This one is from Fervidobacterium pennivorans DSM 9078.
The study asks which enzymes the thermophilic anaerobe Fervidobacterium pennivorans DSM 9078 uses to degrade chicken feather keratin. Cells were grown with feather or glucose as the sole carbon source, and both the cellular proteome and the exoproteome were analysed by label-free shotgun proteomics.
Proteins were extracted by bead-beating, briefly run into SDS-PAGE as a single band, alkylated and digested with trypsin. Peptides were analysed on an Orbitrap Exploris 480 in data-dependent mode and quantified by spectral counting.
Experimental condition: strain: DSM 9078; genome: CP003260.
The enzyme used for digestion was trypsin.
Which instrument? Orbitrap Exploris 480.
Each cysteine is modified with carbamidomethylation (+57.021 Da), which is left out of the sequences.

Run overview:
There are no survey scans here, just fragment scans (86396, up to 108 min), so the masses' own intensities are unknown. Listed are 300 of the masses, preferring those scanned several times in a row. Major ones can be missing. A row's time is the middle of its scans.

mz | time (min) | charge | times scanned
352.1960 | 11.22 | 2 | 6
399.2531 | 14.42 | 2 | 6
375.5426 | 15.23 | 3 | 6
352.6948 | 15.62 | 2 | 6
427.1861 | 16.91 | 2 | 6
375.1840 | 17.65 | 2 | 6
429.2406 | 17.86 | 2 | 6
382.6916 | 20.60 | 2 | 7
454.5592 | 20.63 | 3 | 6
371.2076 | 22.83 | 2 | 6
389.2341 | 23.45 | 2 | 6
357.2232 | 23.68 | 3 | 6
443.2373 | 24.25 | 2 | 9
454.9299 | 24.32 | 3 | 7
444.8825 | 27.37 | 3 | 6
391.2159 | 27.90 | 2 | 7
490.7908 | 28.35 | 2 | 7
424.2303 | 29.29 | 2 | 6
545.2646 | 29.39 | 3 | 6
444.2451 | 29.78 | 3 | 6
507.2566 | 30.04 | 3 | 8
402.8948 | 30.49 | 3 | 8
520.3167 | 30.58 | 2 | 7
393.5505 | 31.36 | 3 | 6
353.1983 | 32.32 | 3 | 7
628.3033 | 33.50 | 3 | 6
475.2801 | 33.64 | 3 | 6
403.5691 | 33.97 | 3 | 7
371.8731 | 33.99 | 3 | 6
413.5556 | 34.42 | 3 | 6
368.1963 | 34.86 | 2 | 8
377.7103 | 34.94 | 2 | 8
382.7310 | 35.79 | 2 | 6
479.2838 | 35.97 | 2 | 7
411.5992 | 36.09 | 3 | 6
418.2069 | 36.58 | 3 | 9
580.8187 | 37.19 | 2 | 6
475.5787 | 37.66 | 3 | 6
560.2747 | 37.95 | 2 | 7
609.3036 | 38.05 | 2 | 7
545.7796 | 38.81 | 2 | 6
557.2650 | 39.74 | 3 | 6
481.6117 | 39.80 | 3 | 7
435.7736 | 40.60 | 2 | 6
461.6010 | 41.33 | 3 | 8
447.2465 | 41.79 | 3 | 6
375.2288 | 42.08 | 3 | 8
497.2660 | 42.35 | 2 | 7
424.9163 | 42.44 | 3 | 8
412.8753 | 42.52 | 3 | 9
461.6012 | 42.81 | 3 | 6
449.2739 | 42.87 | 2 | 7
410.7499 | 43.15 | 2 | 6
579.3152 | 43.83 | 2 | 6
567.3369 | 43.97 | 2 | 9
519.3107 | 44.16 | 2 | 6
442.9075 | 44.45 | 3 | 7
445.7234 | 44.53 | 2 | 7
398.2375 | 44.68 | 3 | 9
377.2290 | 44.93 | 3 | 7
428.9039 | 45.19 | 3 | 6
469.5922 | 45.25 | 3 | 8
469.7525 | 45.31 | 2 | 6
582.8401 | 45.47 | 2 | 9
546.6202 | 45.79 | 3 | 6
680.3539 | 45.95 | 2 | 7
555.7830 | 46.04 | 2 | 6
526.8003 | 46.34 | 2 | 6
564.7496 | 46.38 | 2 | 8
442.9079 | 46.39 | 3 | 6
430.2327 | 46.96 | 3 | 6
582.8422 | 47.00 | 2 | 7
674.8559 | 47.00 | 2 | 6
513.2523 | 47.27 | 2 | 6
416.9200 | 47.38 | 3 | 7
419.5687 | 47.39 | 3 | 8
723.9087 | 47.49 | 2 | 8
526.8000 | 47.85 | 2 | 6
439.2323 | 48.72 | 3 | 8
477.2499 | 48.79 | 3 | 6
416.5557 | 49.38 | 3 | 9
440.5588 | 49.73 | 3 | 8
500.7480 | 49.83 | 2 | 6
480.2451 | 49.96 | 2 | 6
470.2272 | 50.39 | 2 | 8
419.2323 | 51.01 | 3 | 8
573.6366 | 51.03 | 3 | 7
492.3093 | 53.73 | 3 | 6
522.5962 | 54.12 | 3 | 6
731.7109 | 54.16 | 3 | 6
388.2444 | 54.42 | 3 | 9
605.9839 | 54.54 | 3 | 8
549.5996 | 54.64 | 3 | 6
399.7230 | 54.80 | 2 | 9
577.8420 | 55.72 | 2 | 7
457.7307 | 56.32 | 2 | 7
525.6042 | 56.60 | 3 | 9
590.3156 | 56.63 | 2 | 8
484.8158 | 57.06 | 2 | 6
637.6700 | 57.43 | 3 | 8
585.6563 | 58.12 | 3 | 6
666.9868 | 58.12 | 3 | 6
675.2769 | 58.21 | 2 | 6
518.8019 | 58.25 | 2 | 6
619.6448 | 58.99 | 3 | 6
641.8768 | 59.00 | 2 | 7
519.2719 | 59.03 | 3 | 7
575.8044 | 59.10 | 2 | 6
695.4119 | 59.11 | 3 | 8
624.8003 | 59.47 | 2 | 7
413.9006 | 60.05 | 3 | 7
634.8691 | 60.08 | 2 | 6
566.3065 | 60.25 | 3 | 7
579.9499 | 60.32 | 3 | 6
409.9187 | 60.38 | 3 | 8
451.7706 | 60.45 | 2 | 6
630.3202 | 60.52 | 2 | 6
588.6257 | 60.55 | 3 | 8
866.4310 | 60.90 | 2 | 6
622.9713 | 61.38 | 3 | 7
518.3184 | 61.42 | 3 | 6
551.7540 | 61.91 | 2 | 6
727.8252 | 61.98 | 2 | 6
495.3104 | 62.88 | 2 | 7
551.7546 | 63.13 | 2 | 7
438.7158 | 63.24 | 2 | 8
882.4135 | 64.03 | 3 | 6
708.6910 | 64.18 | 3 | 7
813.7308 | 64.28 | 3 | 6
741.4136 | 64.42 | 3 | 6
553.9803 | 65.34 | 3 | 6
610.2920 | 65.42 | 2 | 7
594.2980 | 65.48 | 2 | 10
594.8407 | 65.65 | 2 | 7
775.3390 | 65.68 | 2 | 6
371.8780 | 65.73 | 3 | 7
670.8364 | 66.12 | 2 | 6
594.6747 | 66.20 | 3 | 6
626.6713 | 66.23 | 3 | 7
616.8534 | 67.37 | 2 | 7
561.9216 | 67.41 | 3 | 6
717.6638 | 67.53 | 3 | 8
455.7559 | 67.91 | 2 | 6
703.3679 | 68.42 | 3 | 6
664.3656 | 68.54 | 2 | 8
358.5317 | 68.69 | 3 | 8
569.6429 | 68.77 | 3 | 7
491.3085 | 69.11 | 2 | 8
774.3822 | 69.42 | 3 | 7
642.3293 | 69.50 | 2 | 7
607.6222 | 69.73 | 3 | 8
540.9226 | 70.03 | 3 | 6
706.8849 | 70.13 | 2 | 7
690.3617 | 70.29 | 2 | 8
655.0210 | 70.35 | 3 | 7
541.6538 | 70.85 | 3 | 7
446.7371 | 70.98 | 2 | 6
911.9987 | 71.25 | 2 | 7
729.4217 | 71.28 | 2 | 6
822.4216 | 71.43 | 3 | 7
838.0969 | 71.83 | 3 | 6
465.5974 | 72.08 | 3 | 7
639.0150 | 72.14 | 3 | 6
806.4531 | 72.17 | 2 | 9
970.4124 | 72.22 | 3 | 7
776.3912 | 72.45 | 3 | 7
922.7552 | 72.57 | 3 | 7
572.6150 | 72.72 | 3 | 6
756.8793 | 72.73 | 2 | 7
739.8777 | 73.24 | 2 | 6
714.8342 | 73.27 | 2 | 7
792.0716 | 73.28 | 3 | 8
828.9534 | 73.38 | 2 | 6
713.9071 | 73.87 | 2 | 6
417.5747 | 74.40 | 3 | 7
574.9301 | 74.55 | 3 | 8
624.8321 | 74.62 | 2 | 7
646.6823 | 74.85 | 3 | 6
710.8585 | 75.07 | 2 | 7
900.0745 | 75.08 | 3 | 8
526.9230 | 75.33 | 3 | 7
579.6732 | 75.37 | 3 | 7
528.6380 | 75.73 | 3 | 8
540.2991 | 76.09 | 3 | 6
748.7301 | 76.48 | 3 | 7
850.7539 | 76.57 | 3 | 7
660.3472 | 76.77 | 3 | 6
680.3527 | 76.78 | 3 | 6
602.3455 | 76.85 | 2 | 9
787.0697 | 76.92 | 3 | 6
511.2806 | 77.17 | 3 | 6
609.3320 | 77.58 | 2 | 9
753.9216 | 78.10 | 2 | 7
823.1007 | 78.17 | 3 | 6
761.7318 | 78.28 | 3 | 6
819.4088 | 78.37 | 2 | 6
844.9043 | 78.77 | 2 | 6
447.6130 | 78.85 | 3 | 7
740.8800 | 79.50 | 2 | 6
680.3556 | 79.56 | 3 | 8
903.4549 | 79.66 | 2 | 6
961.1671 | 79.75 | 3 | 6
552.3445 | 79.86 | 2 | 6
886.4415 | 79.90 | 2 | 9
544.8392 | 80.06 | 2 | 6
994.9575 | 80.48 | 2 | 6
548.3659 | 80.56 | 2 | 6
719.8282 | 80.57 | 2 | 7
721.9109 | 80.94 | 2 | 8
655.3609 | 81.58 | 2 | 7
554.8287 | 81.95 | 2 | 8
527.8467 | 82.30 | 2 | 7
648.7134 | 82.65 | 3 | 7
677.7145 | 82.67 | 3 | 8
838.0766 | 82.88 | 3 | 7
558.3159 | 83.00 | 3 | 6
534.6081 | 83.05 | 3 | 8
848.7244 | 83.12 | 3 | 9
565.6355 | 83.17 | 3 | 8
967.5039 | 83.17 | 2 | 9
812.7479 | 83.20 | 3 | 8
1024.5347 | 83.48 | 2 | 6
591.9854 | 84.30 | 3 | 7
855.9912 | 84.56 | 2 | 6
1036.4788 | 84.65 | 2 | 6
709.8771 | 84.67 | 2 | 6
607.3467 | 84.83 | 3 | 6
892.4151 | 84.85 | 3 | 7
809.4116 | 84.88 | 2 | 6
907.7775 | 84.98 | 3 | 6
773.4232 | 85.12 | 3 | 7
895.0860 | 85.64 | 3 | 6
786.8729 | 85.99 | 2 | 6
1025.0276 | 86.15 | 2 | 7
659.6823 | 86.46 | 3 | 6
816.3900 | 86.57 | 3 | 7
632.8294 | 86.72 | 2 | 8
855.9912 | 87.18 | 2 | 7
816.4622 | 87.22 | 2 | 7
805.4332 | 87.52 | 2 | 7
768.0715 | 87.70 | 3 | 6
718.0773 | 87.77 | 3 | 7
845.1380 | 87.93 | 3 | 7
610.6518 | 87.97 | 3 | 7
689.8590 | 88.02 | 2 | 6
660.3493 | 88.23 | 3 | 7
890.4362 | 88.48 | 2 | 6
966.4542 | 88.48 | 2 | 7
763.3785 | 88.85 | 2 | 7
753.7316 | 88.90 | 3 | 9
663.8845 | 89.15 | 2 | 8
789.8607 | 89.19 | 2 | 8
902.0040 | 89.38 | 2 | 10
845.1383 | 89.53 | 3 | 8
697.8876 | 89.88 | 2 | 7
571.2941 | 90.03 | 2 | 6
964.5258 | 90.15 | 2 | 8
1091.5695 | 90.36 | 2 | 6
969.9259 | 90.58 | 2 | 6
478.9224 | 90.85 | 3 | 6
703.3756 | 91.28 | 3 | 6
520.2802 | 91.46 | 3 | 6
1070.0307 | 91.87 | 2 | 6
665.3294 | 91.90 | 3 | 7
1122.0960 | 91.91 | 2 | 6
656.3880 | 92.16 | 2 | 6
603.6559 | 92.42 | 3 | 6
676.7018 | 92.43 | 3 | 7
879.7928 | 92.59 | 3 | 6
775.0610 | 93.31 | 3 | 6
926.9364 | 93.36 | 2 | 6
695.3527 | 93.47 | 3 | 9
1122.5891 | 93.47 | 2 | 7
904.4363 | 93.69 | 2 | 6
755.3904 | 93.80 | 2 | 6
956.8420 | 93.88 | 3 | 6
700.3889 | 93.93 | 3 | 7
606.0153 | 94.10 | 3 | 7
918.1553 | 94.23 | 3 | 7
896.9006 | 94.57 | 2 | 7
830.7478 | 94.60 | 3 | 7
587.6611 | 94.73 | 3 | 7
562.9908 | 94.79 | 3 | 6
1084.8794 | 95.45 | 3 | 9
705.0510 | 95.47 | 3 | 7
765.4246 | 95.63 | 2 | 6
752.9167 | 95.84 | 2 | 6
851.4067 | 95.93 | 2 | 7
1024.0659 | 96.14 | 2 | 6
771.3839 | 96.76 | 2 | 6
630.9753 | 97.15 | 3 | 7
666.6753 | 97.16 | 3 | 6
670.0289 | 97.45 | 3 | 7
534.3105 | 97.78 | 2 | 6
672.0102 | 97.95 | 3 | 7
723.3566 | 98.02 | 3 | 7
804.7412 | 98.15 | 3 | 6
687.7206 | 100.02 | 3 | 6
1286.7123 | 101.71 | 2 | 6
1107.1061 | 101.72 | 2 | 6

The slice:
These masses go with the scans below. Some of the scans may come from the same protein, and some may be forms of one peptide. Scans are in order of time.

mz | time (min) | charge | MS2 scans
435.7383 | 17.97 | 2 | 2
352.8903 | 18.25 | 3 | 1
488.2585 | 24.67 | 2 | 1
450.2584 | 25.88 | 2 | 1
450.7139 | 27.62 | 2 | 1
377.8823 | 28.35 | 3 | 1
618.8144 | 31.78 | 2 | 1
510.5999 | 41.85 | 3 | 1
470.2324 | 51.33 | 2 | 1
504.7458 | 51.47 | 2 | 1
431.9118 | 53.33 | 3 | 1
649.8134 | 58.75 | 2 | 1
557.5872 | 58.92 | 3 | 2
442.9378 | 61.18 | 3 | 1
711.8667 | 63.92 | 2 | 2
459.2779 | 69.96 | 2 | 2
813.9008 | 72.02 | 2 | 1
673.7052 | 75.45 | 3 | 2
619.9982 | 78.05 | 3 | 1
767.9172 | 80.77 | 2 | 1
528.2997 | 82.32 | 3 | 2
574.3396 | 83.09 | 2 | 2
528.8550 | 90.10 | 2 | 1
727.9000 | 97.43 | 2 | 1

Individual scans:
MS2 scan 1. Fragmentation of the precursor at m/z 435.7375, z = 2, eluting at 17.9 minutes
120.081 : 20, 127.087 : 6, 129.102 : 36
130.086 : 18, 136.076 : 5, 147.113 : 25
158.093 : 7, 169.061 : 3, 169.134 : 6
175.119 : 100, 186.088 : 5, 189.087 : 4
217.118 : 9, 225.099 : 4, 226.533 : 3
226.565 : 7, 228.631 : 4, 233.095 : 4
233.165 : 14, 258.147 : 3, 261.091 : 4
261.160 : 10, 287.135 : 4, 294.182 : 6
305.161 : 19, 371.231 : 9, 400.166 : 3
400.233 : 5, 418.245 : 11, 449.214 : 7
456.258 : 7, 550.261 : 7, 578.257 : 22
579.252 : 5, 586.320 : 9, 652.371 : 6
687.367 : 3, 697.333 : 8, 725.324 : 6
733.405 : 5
Suggested sequence: HSLSGLEK (confidence 0.90)
Protein: UDP-N-acetylenolpyruvoylglucosamine reductase (murB, H9UBK7)
Fragment assignments:
147.11,y1
733.41,y7
225.10,b2
129.10,y1-H2O
130.09,y1-NH3
258.15,y2-H2O
371.23,y3-H2O

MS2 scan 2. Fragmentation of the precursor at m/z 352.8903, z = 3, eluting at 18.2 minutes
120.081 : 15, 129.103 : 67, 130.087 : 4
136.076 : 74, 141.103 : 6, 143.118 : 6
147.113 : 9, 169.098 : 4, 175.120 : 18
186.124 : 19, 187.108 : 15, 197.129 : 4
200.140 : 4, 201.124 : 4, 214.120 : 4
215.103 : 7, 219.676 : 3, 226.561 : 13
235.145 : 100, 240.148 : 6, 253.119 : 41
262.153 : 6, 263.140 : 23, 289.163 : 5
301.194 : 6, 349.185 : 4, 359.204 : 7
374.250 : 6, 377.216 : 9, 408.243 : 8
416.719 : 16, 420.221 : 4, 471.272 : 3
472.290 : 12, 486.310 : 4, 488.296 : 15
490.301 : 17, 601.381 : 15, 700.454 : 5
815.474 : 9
Suggested sequence: LKDVLNAKR (confidence 0.99)
Protein: GTP cyclohydrolase FolE2 (folE2, H9UBW7)
Fragment assignments:
175.12,y1
374.25,y3
488.30,y4
601.38,y5
301.19,y5(2+)
700.45,y6
815.47,y7
408.24,y7(2+)
472.29,y8(2+)
471.27,y4-NH3

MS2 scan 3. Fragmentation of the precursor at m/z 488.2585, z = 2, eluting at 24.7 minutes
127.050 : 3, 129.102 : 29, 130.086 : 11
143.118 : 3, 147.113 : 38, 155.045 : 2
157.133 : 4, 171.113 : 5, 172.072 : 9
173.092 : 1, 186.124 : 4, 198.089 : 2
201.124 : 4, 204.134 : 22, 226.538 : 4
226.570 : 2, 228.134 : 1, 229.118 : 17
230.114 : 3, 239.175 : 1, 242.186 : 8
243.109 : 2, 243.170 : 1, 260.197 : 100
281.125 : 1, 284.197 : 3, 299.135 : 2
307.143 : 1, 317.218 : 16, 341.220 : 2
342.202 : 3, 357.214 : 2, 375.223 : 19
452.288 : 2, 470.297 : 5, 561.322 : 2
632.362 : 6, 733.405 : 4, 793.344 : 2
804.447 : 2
Suggested sequence: GNATASDVLK (confidence 0.95); GNATASVDLK (confidence 0.05)
The peaks leave doubt about the order of one residue pair.
Protein: UDP-N-acetylenolpyruvoylglucosamine reductase (murB, H9UBK7)
Fragment assignments for the first candidate:
147.11,y1
260.20,y2
561.32,y5
632.36,y6
733.41,y7
804.45,y8
172.07,b2
243.11,b3
129.10,y1-H2O
130.09,y1-NH3
242.19,y2-H2O
243.17,y2-NH3
155.05,b2-NH3
173.09,internal-AT

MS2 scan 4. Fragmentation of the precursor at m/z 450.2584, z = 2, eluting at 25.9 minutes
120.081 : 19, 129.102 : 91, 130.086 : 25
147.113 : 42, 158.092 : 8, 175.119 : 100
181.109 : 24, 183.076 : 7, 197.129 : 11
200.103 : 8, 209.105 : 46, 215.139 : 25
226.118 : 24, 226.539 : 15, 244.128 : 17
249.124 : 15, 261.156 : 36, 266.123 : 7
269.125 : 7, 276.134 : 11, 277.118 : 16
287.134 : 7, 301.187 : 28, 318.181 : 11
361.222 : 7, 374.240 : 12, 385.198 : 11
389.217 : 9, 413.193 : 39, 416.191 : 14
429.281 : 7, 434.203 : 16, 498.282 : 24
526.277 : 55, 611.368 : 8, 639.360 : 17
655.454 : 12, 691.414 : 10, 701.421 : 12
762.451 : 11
Suggested sequence: HAGFIINK (confidence 0.99)
Protein: UDP-N-acetylenolpyruvoylglucosamine reductase (murB, H9UBK7)
Fragment assignments:
147.11,y1
261.16,y2
374.24,y3
691.41,y6
762.45,y7
209.11,b2
266.12,b3
413.19,b4
526.28,b5
639.36,b6
129.10,y1-H2O
130.09,y1-NH3
244.13,y2-NH3
181.11,a2
385.20,a4
498.28,a5
611.37,a6
276.13,internal-AGF
318.18,internal-GFI
389.22,internal-AGFI
120.08,imm F

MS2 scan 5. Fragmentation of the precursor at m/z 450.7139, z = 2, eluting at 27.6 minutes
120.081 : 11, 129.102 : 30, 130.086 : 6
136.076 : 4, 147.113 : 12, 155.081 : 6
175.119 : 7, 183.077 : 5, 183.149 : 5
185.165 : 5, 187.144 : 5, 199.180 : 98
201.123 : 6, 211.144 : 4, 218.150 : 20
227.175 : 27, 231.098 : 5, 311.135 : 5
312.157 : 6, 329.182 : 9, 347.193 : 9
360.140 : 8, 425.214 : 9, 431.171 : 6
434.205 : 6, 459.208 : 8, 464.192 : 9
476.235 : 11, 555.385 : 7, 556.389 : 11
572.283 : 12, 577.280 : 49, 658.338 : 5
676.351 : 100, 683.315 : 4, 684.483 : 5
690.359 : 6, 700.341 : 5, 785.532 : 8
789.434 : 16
Suggested sequence: EAQFSYR (confidence 0.80); another sequence or form (confidence 0.20)
Protein: UDP-N-acetylenolpyruvoylglucosamine reductase (murB, H9UBK7), if the peptide is right
Fragment assignments:
175.12,y1
425.21,y3
572.28,y4
700.34,y5
683.32,y5-NH3
183.08,b2-H2O
311.14,b3-H2O
120.08,imm F
136.08,imm Y

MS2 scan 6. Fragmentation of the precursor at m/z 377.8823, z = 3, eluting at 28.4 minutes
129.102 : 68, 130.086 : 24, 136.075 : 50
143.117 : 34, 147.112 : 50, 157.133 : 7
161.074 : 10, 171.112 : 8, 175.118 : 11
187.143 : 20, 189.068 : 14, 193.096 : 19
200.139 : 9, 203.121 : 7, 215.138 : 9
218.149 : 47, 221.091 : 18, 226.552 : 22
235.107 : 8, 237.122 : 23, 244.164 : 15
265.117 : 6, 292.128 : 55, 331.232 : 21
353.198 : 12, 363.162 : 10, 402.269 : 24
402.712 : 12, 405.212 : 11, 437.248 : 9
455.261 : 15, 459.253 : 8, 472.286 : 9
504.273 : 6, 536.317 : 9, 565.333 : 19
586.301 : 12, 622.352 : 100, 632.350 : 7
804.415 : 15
Suggested sequence: LTIGDKESIR (confidence 0.90)
Protein: UDP-N-acetylenolpyruvoylglucosamine reductase (murB, H9UBK7)
Fragment assignments:
175.12,y1
504.27,y4
804.42,y7
402.71,y7(2+)
459.25,y8(2+)
215.14,b2
187.14,a2

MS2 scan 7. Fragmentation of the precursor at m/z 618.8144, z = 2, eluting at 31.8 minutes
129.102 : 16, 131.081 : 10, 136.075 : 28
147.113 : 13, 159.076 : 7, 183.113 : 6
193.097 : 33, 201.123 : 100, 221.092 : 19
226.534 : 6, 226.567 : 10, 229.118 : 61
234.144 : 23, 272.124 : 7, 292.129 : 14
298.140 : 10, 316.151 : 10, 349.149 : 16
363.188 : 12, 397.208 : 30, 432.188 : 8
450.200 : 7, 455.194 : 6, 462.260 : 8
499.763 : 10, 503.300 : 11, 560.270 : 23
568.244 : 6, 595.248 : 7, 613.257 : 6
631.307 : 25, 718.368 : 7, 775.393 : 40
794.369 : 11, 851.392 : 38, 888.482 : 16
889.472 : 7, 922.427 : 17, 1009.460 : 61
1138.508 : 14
Suggested sequence: GYQIGGAQVSEK (confidence 0.98)
Protein: UDP-N-acetylenolpyruvoylglucosamine reductase (murB, H9UBK7)
Fragment assignments:
147.11,y1
363.19,y3
462.26,y4
718.37,y7
775.39,y8
888.48,y9
221.09,b2
349.15,b3
129.10,y1-H2O
499.76,y10-H2O(2+)
193.10,a2
136.08,imm Y
Probably mixed in: VESAGYAYYSK (2+, m/z 619.29): b2 229.12, y2 234.14, b3 316.15, y3 397.21, y4 560.27, y5 631.31, y6 794.37, y7 851.39, y8 922.43, y9 1009.46, y10 1138.51

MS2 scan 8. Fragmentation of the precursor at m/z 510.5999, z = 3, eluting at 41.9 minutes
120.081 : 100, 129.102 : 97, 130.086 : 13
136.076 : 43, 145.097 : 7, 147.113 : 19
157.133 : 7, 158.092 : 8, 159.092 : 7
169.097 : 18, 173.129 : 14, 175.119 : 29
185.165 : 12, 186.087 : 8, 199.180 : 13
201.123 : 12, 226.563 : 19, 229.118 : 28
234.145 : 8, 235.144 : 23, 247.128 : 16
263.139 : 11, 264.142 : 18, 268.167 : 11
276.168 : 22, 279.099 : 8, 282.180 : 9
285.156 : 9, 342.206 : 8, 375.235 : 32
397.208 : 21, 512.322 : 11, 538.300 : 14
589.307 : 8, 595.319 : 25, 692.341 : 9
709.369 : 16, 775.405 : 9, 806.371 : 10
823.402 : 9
Suggested sequence: FKNAVFNNGYVTR (confidence 0.98)
Protein: Uncharacterized protein (Ferpe_1223, H9UCR8)
Fragment assignments:
175.12,y1
375.24,y3
538.30,y4
595.32,y5
709.37,y6
823.40,y7
276.17,b2
158.09,y1-NH3
692.34,y6-NH3
806.37,y7-NH3
173.13,internal-VT-CO
186.09,internal-NA
201.12,internal-VT
235.14,internal-YV-CO
263.14,internal-YV
285.16,internal-NAV
120.08,imm F
136.08,imm Y

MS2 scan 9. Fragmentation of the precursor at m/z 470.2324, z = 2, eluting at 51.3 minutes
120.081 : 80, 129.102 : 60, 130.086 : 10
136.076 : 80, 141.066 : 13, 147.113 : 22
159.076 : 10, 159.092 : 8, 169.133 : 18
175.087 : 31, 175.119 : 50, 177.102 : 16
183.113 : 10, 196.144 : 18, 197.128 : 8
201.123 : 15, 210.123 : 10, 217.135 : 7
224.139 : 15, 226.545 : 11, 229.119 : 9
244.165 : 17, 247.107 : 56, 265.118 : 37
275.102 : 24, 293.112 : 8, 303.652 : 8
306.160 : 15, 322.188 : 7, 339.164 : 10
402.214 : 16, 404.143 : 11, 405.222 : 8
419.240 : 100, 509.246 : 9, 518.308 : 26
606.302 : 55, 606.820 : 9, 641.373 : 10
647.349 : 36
Suggested sequence: EYEVPFR (confidence 0.99)
Protein: UDP-N-acetylenolpyruvoylglucosamine reductase (murB, H9UBK7)
Fragment assignments:
175.12,y1
322.19,y2
419.24,y3
518.31,y4
647.35,y5
293.11,b2
402.21,y3-NH3
275.10,b2-H2O
404.14,b3-H2O
265.12,a2
169.13,internal-VP-CO
197.13,internal-VP
201.12,internal-EV-CO
229.12,internal-EV
120.08,imm F
136.08,imm Y

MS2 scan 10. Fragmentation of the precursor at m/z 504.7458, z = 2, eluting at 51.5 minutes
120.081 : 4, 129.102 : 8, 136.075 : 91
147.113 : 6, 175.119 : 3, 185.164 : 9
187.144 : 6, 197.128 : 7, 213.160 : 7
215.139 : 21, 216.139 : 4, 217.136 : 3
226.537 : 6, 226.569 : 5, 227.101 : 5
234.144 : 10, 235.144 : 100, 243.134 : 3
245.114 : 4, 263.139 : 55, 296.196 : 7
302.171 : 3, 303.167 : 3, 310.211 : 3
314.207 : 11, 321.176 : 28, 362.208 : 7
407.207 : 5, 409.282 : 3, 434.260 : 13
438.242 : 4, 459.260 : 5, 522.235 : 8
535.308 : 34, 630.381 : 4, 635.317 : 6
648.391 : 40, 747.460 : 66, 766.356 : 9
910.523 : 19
Suggested sequence: EIMIDTMR (confidence 0.90)
Protein: UDP-N-acetylenolpyruvoylglucosamine reductase (murB, H9UBK7)
Fragment assignments:
175.12,y1
407.21,y3
522.24,y4
635.32,y5
766.36,y6
243.13,b2
215.14,a2
Probably mixed in: VYVITISSK (2+, m/z 505.30): y1 147.11, y2 234.14, b2 263.14, y3 321.18, b3 362.21, y4 434.26, y5 535.31, y6 648.39, y7 747.46, y8 910.52

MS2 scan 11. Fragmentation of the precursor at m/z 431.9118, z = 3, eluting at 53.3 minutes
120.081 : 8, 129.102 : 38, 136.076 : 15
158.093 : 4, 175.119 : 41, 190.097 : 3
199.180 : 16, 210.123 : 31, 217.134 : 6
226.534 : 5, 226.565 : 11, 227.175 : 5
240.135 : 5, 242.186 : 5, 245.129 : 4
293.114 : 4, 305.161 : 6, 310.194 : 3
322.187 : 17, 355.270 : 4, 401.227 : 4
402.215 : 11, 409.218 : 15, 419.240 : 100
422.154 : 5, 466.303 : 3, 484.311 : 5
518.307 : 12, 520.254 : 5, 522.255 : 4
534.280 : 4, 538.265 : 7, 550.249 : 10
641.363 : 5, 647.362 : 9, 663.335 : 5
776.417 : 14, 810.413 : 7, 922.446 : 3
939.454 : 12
Compared with scan 9, this peptide measures about 354.26 Da heavier. Recurring here: that scan's y1, y2, y3 and y4.
Suggested sequence: LLKEYEVPFR (confidence 0.99)
Protein: UDP-N-acetylenolpyruvoylglucosamine reductase (murB, H9UBK7)
Fragment assignments:
175.12,y1
322.19,y2
419.24,y3
210.12,y3(2+)
518.31,y4
810.41,y6
939.45,y7
534.28,y8(2+)
227.18,b2
355.27,b3
484.31,b4
776.42,b6
158.09,y1-NH3
305.16,y2-NH3
401.23,y3-H2O
402.22,y3-NH3
466.30,b4-H2O
199.18,a2
647.36,prec(2+)
217.13,internal-PF-CO
242.19,internal-LK
245.13,internal-PF
293.11,internal-EY
422.15,internal-EYE
550.25,internal-KEYE
120.08,imm F
136.08,imm Y

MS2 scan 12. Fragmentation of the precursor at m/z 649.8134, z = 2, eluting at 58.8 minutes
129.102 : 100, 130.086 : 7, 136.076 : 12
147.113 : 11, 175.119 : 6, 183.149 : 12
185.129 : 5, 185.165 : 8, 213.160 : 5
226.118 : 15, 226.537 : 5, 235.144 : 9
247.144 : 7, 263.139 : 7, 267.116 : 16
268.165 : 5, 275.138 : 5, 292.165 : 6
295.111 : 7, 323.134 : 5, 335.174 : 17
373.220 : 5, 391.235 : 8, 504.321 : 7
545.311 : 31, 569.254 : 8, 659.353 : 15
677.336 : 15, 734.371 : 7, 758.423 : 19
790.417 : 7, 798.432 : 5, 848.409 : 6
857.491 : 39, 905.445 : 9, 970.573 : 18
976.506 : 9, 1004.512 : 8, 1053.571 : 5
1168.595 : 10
Suggested sequence: MYVDLPQNYR (confidence 0.90)
Protein: GTP cyclohydrolase FolE2 (folE2, H9UBW7)
Fragment assignments:
175.12,y1
677.34,y5
790.42,y6
905.45,y7
1004.51,y8
295.11,b2
267.12,a2
136.08,imm Y

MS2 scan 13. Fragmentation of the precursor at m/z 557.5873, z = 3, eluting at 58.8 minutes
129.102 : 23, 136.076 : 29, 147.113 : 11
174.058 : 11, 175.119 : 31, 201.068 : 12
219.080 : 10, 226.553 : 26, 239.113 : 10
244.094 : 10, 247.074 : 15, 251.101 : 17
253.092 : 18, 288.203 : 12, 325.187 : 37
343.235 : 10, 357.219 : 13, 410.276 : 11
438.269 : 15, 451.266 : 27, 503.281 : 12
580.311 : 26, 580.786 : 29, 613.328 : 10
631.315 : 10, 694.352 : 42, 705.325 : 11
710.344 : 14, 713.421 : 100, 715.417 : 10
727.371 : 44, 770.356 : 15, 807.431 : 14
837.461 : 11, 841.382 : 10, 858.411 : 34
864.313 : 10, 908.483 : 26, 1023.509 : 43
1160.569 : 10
Suggested sequence: MDYTHDTLNEYIR (confidence 0.99)
Protein: UDP-N-acetylenolpyruvoylglucosamine reductase (murB, H9UBK7)
Fragment assignments:
175.12,y1
288.20,y2
451.27,y3
580.31,y4
694.35,y5
807.43,y6
908.48,y7
1023.51,y8
1160.57,y9
580.79,y9(2+)
631.32,y10(2+)
770.36,y12(2+)
247.07,b2
864.31,b7
219.08,a2
239.11,internal-TH
244.09,internal-NE
253.09,internal-HD
136.08,imm Y
Probably mixed in: KAENIGNMVPLNIEK (3+, m/z 557.30): y1 147.11, y4 503.28, b6 613.33, y6 713.42, b7 727.37, b8 858.41

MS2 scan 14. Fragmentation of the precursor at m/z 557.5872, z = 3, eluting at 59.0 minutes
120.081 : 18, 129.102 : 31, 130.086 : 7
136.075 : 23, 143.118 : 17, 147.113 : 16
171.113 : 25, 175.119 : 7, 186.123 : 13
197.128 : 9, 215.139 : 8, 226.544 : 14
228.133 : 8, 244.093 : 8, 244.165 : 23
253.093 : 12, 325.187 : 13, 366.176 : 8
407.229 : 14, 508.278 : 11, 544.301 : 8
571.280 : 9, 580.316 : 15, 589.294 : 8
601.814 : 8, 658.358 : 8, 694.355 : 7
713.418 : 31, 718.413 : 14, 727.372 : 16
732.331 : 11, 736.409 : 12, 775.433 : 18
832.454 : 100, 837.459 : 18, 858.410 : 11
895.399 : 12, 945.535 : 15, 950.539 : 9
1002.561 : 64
Same precursor as scan 13 and at about the same time. The peaks in common include that scan's y1, y4 and y5.
Suggested sequence: MDYTHDTLNEYIR (confidence 0.90)
Protein: UDP-N-acetylenolpyruvoylglucosamine reductase (murB, H9UBK7)
Fragment assignments:
175.12,y1
580.32,y4
694.36,y5
136.08,imm Y
Probably mixed in: IGIGGPITYPK (2+, m/z 558.33): y1 147.11, b2 171.11, y2 244.17, y3 407.23, y4 508.28, y6 718.41, y7 775.43, y8 832.45, y9 945.54, y10 1002.56

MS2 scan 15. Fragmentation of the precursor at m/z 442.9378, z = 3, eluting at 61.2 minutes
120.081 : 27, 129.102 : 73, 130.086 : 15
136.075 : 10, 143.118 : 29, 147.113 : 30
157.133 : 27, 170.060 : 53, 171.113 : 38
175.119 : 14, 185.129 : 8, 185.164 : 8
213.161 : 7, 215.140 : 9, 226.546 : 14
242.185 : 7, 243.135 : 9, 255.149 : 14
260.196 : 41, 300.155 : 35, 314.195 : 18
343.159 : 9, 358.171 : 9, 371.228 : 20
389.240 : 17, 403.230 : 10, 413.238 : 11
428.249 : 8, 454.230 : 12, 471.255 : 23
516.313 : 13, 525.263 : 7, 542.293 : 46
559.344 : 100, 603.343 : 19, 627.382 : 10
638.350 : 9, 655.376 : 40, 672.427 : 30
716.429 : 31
Suggested sequence: AIKDNIIGIELK (confidence 0.99)
Protein: Uncharacterized protein (Ferpe_1223, H9UCR8)
Fragment assignments:
147.11,y1
260.20,y2
389.24,y3
559.34,y5
672.43,y6
185.13,b2
428.25,b4
542.29,b5
655.38,b6
129.10,y1-H2O
130.09,y1-NH3
242.19,y2-H2O
371.23,y3-H2O
525.26,b5-NH3
638.35,b6-NH3
157.13,a2
627.38,a6
143.12,internal-IG-CO
171.11,internal-IG
215.14,internal-IE-CO
243.14,internal-IE
300.16,internal-GIE
343.16,internal-DNI
358.17,internal-KDN
413.24,internal-IGIE
471.26,internal-IKDN

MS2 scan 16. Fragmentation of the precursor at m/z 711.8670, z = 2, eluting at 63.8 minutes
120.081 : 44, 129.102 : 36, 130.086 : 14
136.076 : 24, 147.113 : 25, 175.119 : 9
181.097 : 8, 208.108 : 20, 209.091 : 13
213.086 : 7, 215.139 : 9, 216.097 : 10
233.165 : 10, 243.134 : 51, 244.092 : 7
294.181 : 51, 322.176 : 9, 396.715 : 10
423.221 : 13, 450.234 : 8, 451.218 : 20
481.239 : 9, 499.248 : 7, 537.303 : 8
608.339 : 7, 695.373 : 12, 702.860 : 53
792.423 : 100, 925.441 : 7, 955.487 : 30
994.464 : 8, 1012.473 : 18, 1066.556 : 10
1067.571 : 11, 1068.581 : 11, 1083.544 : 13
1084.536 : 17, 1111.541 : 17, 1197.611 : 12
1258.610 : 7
Suggested sequence: QPLEYPSAGSVFK (confidence 0.99)
Protein: UDP-N-acetylenolpyruvoylglucosamine reductase (murB, H9UBK7)
Fragment assignments:
147.11,y1
294.18,y2
537.30,y5
608.34,y6
695.37,y7
792.42,y8
396.72,y8(2+)
955.49,y9
1084.54,y10
1197.61,y11
129.10,y1-H2O
130.09,y1-NH3
208.11,b2-H2O
209.09,b2-NH3
322.18,b3-NH3
450.23,b4-H2O
451.22,b4-NH3
925.44,b9-H2O
1012.47,b10-H2O
1111.54,b11-H2O
1258.61,b12-H2O
702.86,prec-H2O(2+)
215.14,internal-LE-CO
216.10,internal-SAG
243.13,internal-LE
499.25,internal-PSAGSV
120.08,imm F
136.08,imm Y

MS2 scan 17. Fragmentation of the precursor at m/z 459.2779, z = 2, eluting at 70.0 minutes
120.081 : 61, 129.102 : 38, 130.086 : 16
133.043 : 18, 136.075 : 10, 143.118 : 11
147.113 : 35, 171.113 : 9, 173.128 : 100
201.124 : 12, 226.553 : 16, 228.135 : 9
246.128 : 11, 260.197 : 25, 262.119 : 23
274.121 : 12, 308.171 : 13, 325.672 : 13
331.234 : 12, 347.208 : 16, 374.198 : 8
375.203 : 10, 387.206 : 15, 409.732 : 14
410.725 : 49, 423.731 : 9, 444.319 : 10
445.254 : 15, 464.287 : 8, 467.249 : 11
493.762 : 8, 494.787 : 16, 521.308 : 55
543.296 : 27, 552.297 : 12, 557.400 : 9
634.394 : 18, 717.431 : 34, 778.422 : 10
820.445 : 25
Suggested sequence: SLCLLALK (confidence 0.99)
Protein: UDP-N-acetylenolpyruvoylglucosamine reductase (murB, H9UBK7)
Fragment assignments:
147.11,y1
260.20,y2
331.23,y3
444.32,y4
557.40,y5
717.43,y6
201.12,b2
129.10,y1-H2O
130.09,y1-NH3
173.13,a2
387.21,internal-LCL
133.04,imm C(cam)

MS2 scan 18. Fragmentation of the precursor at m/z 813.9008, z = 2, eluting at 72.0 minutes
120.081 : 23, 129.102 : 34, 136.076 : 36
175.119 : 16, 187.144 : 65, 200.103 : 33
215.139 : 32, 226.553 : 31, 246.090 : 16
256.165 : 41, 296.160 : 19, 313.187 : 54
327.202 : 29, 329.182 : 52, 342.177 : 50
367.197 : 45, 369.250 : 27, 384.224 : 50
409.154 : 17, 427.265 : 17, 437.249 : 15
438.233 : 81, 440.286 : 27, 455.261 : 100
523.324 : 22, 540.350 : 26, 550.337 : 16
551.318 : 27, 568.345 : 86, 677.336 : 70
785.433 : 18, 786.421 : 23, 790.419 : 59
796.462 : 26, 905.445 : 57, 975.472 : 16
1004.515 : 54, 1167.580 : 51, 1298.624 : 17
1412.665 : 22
Relative to scan 12, this peptide measures about 328.17 Da heavier. The peaks in common include scan 12's y1, y5, y6, y7 and y8.
Suggested sequence: TINMYVDLPQNYR (confidence 0.99)
Protein: GTP cyclohydrolase FolE2 (folE2, H9UBW7)
Fragment assignments:
175.12,y1
677.34,y5
790.42,y6
905.45,y7
1004.52,y8
1167.58,y9
1298.62,y10
1412.67,y11
215.14,b2
329.18,b3
187.14,a2
409.15,internal-NMY
136.08,imm Y

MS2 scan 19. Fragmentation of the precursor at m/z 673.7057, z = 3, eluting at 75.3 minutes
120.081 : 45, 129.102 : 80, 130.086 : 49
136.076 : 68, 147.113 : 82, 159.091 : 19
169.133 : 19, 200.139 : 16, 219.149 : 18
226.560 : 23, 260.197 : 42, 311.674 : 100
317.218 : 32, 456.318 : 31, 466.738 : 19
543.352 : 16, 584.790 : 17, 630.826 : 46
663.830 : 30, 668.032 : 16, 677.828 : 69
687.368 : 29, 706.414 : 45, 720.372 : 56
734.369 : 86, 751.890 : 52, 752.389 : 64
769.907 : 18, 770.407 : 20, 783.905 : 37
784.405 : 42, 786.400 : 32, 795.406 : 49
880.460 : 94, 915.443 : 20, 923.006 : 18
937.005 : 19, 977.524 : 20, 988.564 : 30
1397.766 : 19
Suggested sequence: RPRPDFYVGTAIESLGLK (confidence 0.99)
Protein: UDP-N-acetylenolpyruvoylglucosamine reductase (murB, H9UBK7)
Fragment assignments:
147.11,y1
260.20,y2
317.22,y3
988.56,y10
1397.77,y13
311.67,b5(2+)
466.74,b7(2+)
630.83,b11(2+)
687.37,b12(2+)
751.89,b13(2+)
795.41,b14(2+)
880.46,b16(2+)
937.01,b17(2+)
129.10,y1-H2O
130.09,y1-NH3
923.01,y17-H2O(2+)
752.39,b6-NH3
915.44,b7-NH3
786.40,b14-H2O(2+)
668.03,prec-NH3(3+)
120.08,imm F
136.08,imm Y

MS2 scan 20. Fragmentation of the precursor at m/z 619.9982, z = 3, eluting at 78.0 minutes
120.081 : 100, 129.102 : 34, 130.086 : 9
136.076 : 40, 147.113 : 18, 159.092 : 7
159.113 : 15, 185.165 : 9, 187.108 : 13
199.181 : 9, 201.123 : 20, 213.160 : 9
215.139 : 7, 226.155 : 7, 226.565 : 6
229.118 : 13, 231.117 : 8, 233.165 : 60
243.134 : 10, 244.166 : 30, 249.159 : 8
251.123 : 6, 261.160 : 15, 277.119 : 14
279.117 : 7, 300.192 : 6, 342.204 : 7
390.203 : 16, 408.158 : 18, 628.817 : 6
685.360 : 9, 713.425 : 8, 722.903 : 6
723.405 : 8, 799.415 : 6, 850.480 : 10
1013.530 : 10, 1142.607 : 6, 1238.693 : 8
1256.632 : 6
Suggested sequence: FIEVLNEYHLEINPK (confidence 0.99)
Protein: GTP cyclohydrolase FolE2 (folE2, H9UBW7)
Fragment assignments:
147.11,y1
244.17,y2
713.43,y6
850.48,y7
1256.63,y10
628.82,y10(2+)
685.36,y11(2+)
799.42,y13(2+)
261.16,b2
390.20,b3
129.10,y1-H2O
130.09,y1-NH3
226.16,y2-H2O
233.17,a2
185.17,internal-VL-CO
201.12,internal-EV-CO
213.16,internal-VL
215.14,internal-IE-CO
229.12,internal-EV
243.13,internal-IE
342.20,internal-IEV
120.08,imm F
136.08,imm Y

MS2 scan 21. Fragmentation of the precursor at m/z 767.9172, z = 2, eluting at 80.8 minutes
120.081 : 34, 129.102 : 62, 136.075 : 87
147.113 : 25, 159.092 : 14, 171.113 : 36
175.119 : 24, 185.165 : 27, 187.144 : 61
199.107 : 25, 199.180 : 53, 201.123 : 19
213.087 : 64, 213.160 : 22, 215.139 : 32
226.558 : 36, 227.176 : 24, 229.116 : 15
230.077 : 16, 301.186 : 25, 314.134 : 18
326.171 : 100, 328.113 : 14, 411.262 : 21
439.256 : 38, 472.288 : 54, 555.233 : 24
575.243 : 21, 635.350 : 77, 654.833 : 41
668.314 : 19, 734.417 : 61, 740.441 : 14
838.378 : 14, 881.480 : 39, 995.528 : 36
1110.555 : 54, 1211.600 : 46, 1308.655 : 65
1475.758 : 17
Suggested sequence: LLPTDNFVYPISR (confidence 0.99)
Protein: Uncharacterized protein (Ferpe_1223, H9UCR8)
Fragment assignments:
175.12,y1
472.29,y4
635.35,y5
734.42,y6
881.48,y7
995.53,y8
1110.56,y9
1211.60,y10
1308.66,y11
654.83,y11(2+)
227.18,b2
199.18,a2
171.11,internal-PT-CO
199.11,internal-PT
201.12,internal-IS
230.08,internal-DN
314.13,internal-PTD
575.24,internal-PTDNF
120.08,imm F
136.08,imm Y

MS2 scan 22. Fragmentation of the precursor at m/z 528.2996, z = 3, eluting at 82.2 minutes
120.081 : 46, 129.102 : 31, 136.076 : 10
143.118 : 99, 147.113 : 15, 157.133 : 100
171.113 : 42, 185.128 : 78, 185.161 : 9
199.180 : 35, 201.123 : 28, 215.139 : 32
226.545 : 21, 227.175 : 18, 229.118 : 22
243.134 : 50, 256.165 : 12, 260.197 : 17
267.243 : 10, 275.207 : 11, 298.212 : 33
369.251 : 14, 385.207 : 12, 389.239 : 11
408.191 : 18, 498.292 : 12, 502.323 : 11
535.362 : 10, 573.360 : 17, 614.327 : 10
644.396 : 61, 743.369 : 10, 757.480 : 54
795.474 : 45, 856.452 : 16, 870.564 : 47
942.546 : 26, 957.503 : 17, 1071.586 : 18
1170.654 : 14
Suggested sequence: AVIEVEFPYFIKK (confidence 0.99)
Protein: GTP cyclohydrolase FolE2 (folE2, H9UBW7)
Fragment assignments:
147.11,y1
275.21,y2
535.36,y4
795.47,y6
942.55,y7
1071.59,y8
1170.65,y9
171.11,b2
129.10,y1-H2O
143.12,a2
408.19,internal-FPY
120.08,imm F
136.08,imm Y
Probably mixed in: AIILAAIELK (2+, m/z 527.85): b2 185.13, y2 260.20, b3 298.21, y3 389.24, y4 502.32, y5 573.36, y6 644.40, y7 757.48, y8 870.56

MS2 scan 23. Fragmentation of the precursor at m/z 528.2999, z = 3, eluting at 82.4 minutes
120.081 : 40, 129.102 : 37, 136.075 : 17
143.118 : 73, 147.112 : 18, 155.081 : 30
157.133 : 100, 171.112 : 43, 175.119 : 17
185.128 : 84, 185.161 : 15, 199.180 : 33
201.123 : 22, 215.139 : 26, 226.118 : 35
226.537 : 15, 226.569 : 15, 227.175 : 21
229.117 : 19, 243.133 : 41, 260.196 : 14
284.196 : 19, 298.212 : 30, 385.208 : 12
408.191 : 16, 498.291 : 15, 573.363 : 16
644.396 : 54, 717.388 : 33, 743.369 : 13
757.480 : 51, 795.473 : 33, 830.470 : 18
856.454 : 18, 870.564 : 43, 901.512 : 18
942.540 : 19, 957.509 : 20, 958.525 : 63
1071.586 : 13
The same precursor as scan 22 and at about the same time. The peaks in common include scan 22's b2, y1, y6, y7 and y8.
Suggested sequence: AVIEVEFPYFIKK (confidence 0.98)
Protein: GTP cyclohydrolase FolE2 (folE2, H9UBW7)
Fragment assignments:
147.11,y1
795.47,y6
942.54,y7
1071.59,y8
171.11,b2
284.20,b3
129.10,y1-H2O
143.12,a2
408.19,internal-FPY
120.08,imm F
136.08,imm Y
Probably mixed in: AIILAAIELK (2+, m/z 527.85): b2 185.13, y2 260.20, b3 298.21, y5 573.36, y6 644.40, y7 757.48, y8 870.56

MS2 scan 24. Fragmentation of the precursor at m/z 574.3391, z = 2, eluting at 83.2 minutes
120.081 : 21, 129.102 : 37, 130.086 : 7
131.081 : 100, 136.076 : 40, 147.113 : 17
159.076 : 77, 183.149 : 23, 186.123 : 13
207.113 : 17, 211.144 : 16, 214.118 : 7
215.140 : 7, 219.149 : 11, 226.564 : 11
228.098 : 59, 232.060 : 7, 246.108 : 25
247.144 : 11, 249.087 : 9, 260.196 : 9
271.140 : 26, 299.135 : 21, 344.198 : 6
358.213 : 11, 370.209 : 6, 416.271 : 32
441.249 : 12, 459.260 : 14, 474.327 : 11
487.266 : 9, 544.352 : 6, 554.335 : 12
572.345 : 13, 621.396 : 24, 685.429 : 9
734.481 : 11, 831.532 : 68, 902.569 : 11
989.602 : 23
Suggested sequence: SASAPIFTLLK (confidence 0.99)
Protein: GTP cyclohydrolase FolE2 (folE2, H9UBW7)
Fragment assignments:
147.11,y1
260.20,y2
474.33,y4
621.40,y5
734.48,y6
831.53,y7
416.27,y7(2+)
902.57,y8
989.60,y9
159.08,b2
246.11,b3
129.10,y1-H2O
130.09,y1-NH3
228.10,b3-H2O
299.14,b4-H2O
131.08,a2
183.15,internal-PI-CO
211.14,internal-PI
215.14,internal-TL
358.21,internal-PIF
459.26,internal-PIFT
572.35,internal-PIFTL
685.43,internal-PIFTLL
120.08,imm F

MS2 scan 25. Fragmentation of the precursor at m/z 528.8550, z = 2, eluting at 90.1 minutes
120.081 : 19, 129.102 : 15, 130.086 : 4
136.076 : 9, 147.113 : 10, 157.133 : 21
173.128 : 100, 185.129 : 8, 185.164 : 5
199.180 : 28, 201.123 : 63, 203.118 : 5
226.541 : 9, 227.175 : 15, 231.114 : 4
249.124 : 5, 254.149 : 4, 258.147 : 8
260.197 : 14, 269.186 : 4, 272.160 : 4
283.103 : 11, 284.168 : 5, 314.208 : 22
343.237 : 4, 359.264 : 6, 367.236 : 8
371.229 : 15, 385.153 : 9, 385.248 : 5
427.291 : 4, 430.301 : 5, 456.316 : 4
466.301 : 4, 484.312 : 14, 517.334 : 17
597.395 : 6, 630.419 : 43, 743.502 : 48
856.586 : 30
Suggested sequence: SLIILSAVLK (confidence 0.75); SLIIISAVLK (confidence 0.25)
The I/L forms fit the peaks equally well.
Protein: UDP-N-acetylenolpyruvoylglucosamine reductase (murB, H9UBK7)
Fragment assignments for the first candidate:
147.11,y1
260.20,y2
359.26,y3
430.30,y4
517.33,y5
630.42,y6
743.50,y7
856.59,y8
201.12,b2
314.21,b3
427.29,b4
129.10,y1-H2O
130.09,y1-NH3
173.13,a2
199.18,internal-LI-CO
227.18,internal-LI
254.15,internal-LSA-H2O
258.15,internal-SAV
272.16,internal-LSA
371.23,internal-LSAV

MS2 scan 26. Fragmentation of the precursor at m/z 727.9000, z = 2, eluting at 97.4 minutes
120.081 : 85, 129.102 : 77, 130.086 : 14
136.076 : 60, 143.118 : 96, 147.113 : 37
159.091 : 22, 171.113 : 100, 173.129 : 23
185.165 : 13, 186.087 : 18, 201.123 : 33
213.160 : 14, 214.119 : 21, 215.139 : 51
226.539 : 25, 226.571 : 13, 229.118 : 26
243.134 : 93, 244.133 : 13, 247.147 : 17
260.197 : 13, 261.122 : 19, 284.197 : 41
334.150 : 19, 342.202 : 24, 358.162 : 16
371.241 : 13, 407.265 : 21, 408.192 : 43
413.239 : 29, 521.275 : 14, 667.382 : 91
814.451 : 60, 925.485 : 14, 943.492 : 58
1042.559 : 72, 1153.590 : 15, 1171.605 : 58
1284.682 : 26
Compared with scan 22, the neutral mass is about 128.09 Da lighter. Shared peaks include scan 22's b2 and y1. Shifted by that mass: that scan's y4 to 407.27 (y3 here), y6 to 667.38 (y5 here), y7 to 814.45 (y6 here), y8 to 943.49 (y7 here), y9 to 1042.56 (y8 here).
Suggested sequence: AVIEVEFPYFIK (confidence 0.99)
Protein: GTP cyclohydrolase FolE2 (folE2, H9UBW7)
Fragment assignments:
147.11,y1
260.20,y2
407.27,y3
667.38,y5
814.45,y6
943.49,y7
1042.56,y8
1171.61,y9
1284.68,y10
171.11,b2
284.20,b3
413.24,b4
129.10,y1-H2O
130.09,y1-NH3
925.49,y7-H2O
1153.59,y9-H2O
143.12,a2
185.17,internal-VI-CO
201.12,internal-EV-CO
213.16,internal-VI
215.14,internal-IE-CO
229.12,internal-EV
243.13,internal-IE
261.12,internal-PY
342.20,internal-VIE
358.16,internal-EVE
408.19,internal-FPY
521.28,internal-PYFI
120.08,imm F
136.08,imm Y

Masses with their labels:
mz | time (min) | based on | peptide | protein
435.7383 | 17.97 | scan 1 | HSLSGLEK | murB
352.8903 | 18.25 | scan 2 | LKDVLNAKR | folE2
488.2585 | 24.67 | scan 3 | GNATASDVLK | murB
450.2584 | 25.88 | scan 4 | HAGFIINK | murB
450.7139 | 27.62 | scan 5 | EAQFSYR (uncertain) | murB, if the peptide is right
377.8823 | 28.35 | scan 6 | LTIGDKESIR | murB
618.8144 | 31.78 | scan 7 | GYQIGGAQVSEK | murB
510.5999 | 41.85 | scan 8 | FKNAVFNNGYVTR | Uncharacterized protein (H9UCR8)
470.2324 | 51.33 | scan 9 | EYEVPFR | murB
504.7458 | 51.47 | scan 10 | EIMIDTMR | murB
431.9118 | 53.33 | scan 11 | LLKEYEVPFR | murB
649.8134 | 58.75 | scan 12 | MYVDLPQNYR | folE2
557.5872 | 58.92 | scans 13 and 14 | MDYTHDTLNEYIR | murB
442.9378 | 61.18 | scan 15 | AIKDNIIGIELK | Uncharacterized protein (H9UCR8)
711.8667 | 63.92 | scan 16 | QPLEYPSAGSVFK | murB
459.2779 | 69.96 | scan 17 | SLCLLALK | murB
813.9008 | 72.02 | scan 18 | TINMYVDLPQNYR | folE2
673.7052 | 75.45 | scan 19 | RPRPDFYVGTAIESLGLK | murB
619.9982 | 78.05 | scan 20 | FIEVLNEYHLEINPK | folE2
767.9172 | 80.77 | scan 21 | LLPTDNFVYPISR | Uncharacterized protein (H9UCR8)
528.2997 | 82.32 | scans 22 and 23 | AVIEVEFPYFIKK | folE2
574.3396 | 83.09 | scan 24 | SASAPIFTLLK | folE2
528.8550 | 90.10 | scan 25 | SLIILSAVLK (I or L uncertain) | murB
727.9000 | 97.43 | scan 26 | AVIEVEFPYFIK | folE2

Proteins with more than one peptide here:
- Scans 1, 3, 4, 6, 7, 9, 10, 11, 13, 14, 16, 17, 19 and 25: 13 peptides of UDP-N-acetylenolpyruvoylglucosamine reductase (murB, H9UBK7). These scans cover residues 1-13, 66-75, 120-135, 195-222 and 228-288 of its 312 residues. Scan 5 may belong here too.
- Scans 2, 12, 18, 20, 22, 23, 24 and 26: 7 peptides of GTP cyclohydrolase FolE2 (folE2, H9UBW7). These scans cover residues 44-56, 63-77, 86-107 and 187-197 of its 261 residues.
- Scans 8, 15 and 21: 3 peptides of Uncharacterized protein (Ferpe_1223, H9UCR8). These scans cover residues 218-243 and 320-331 of its 361 residues.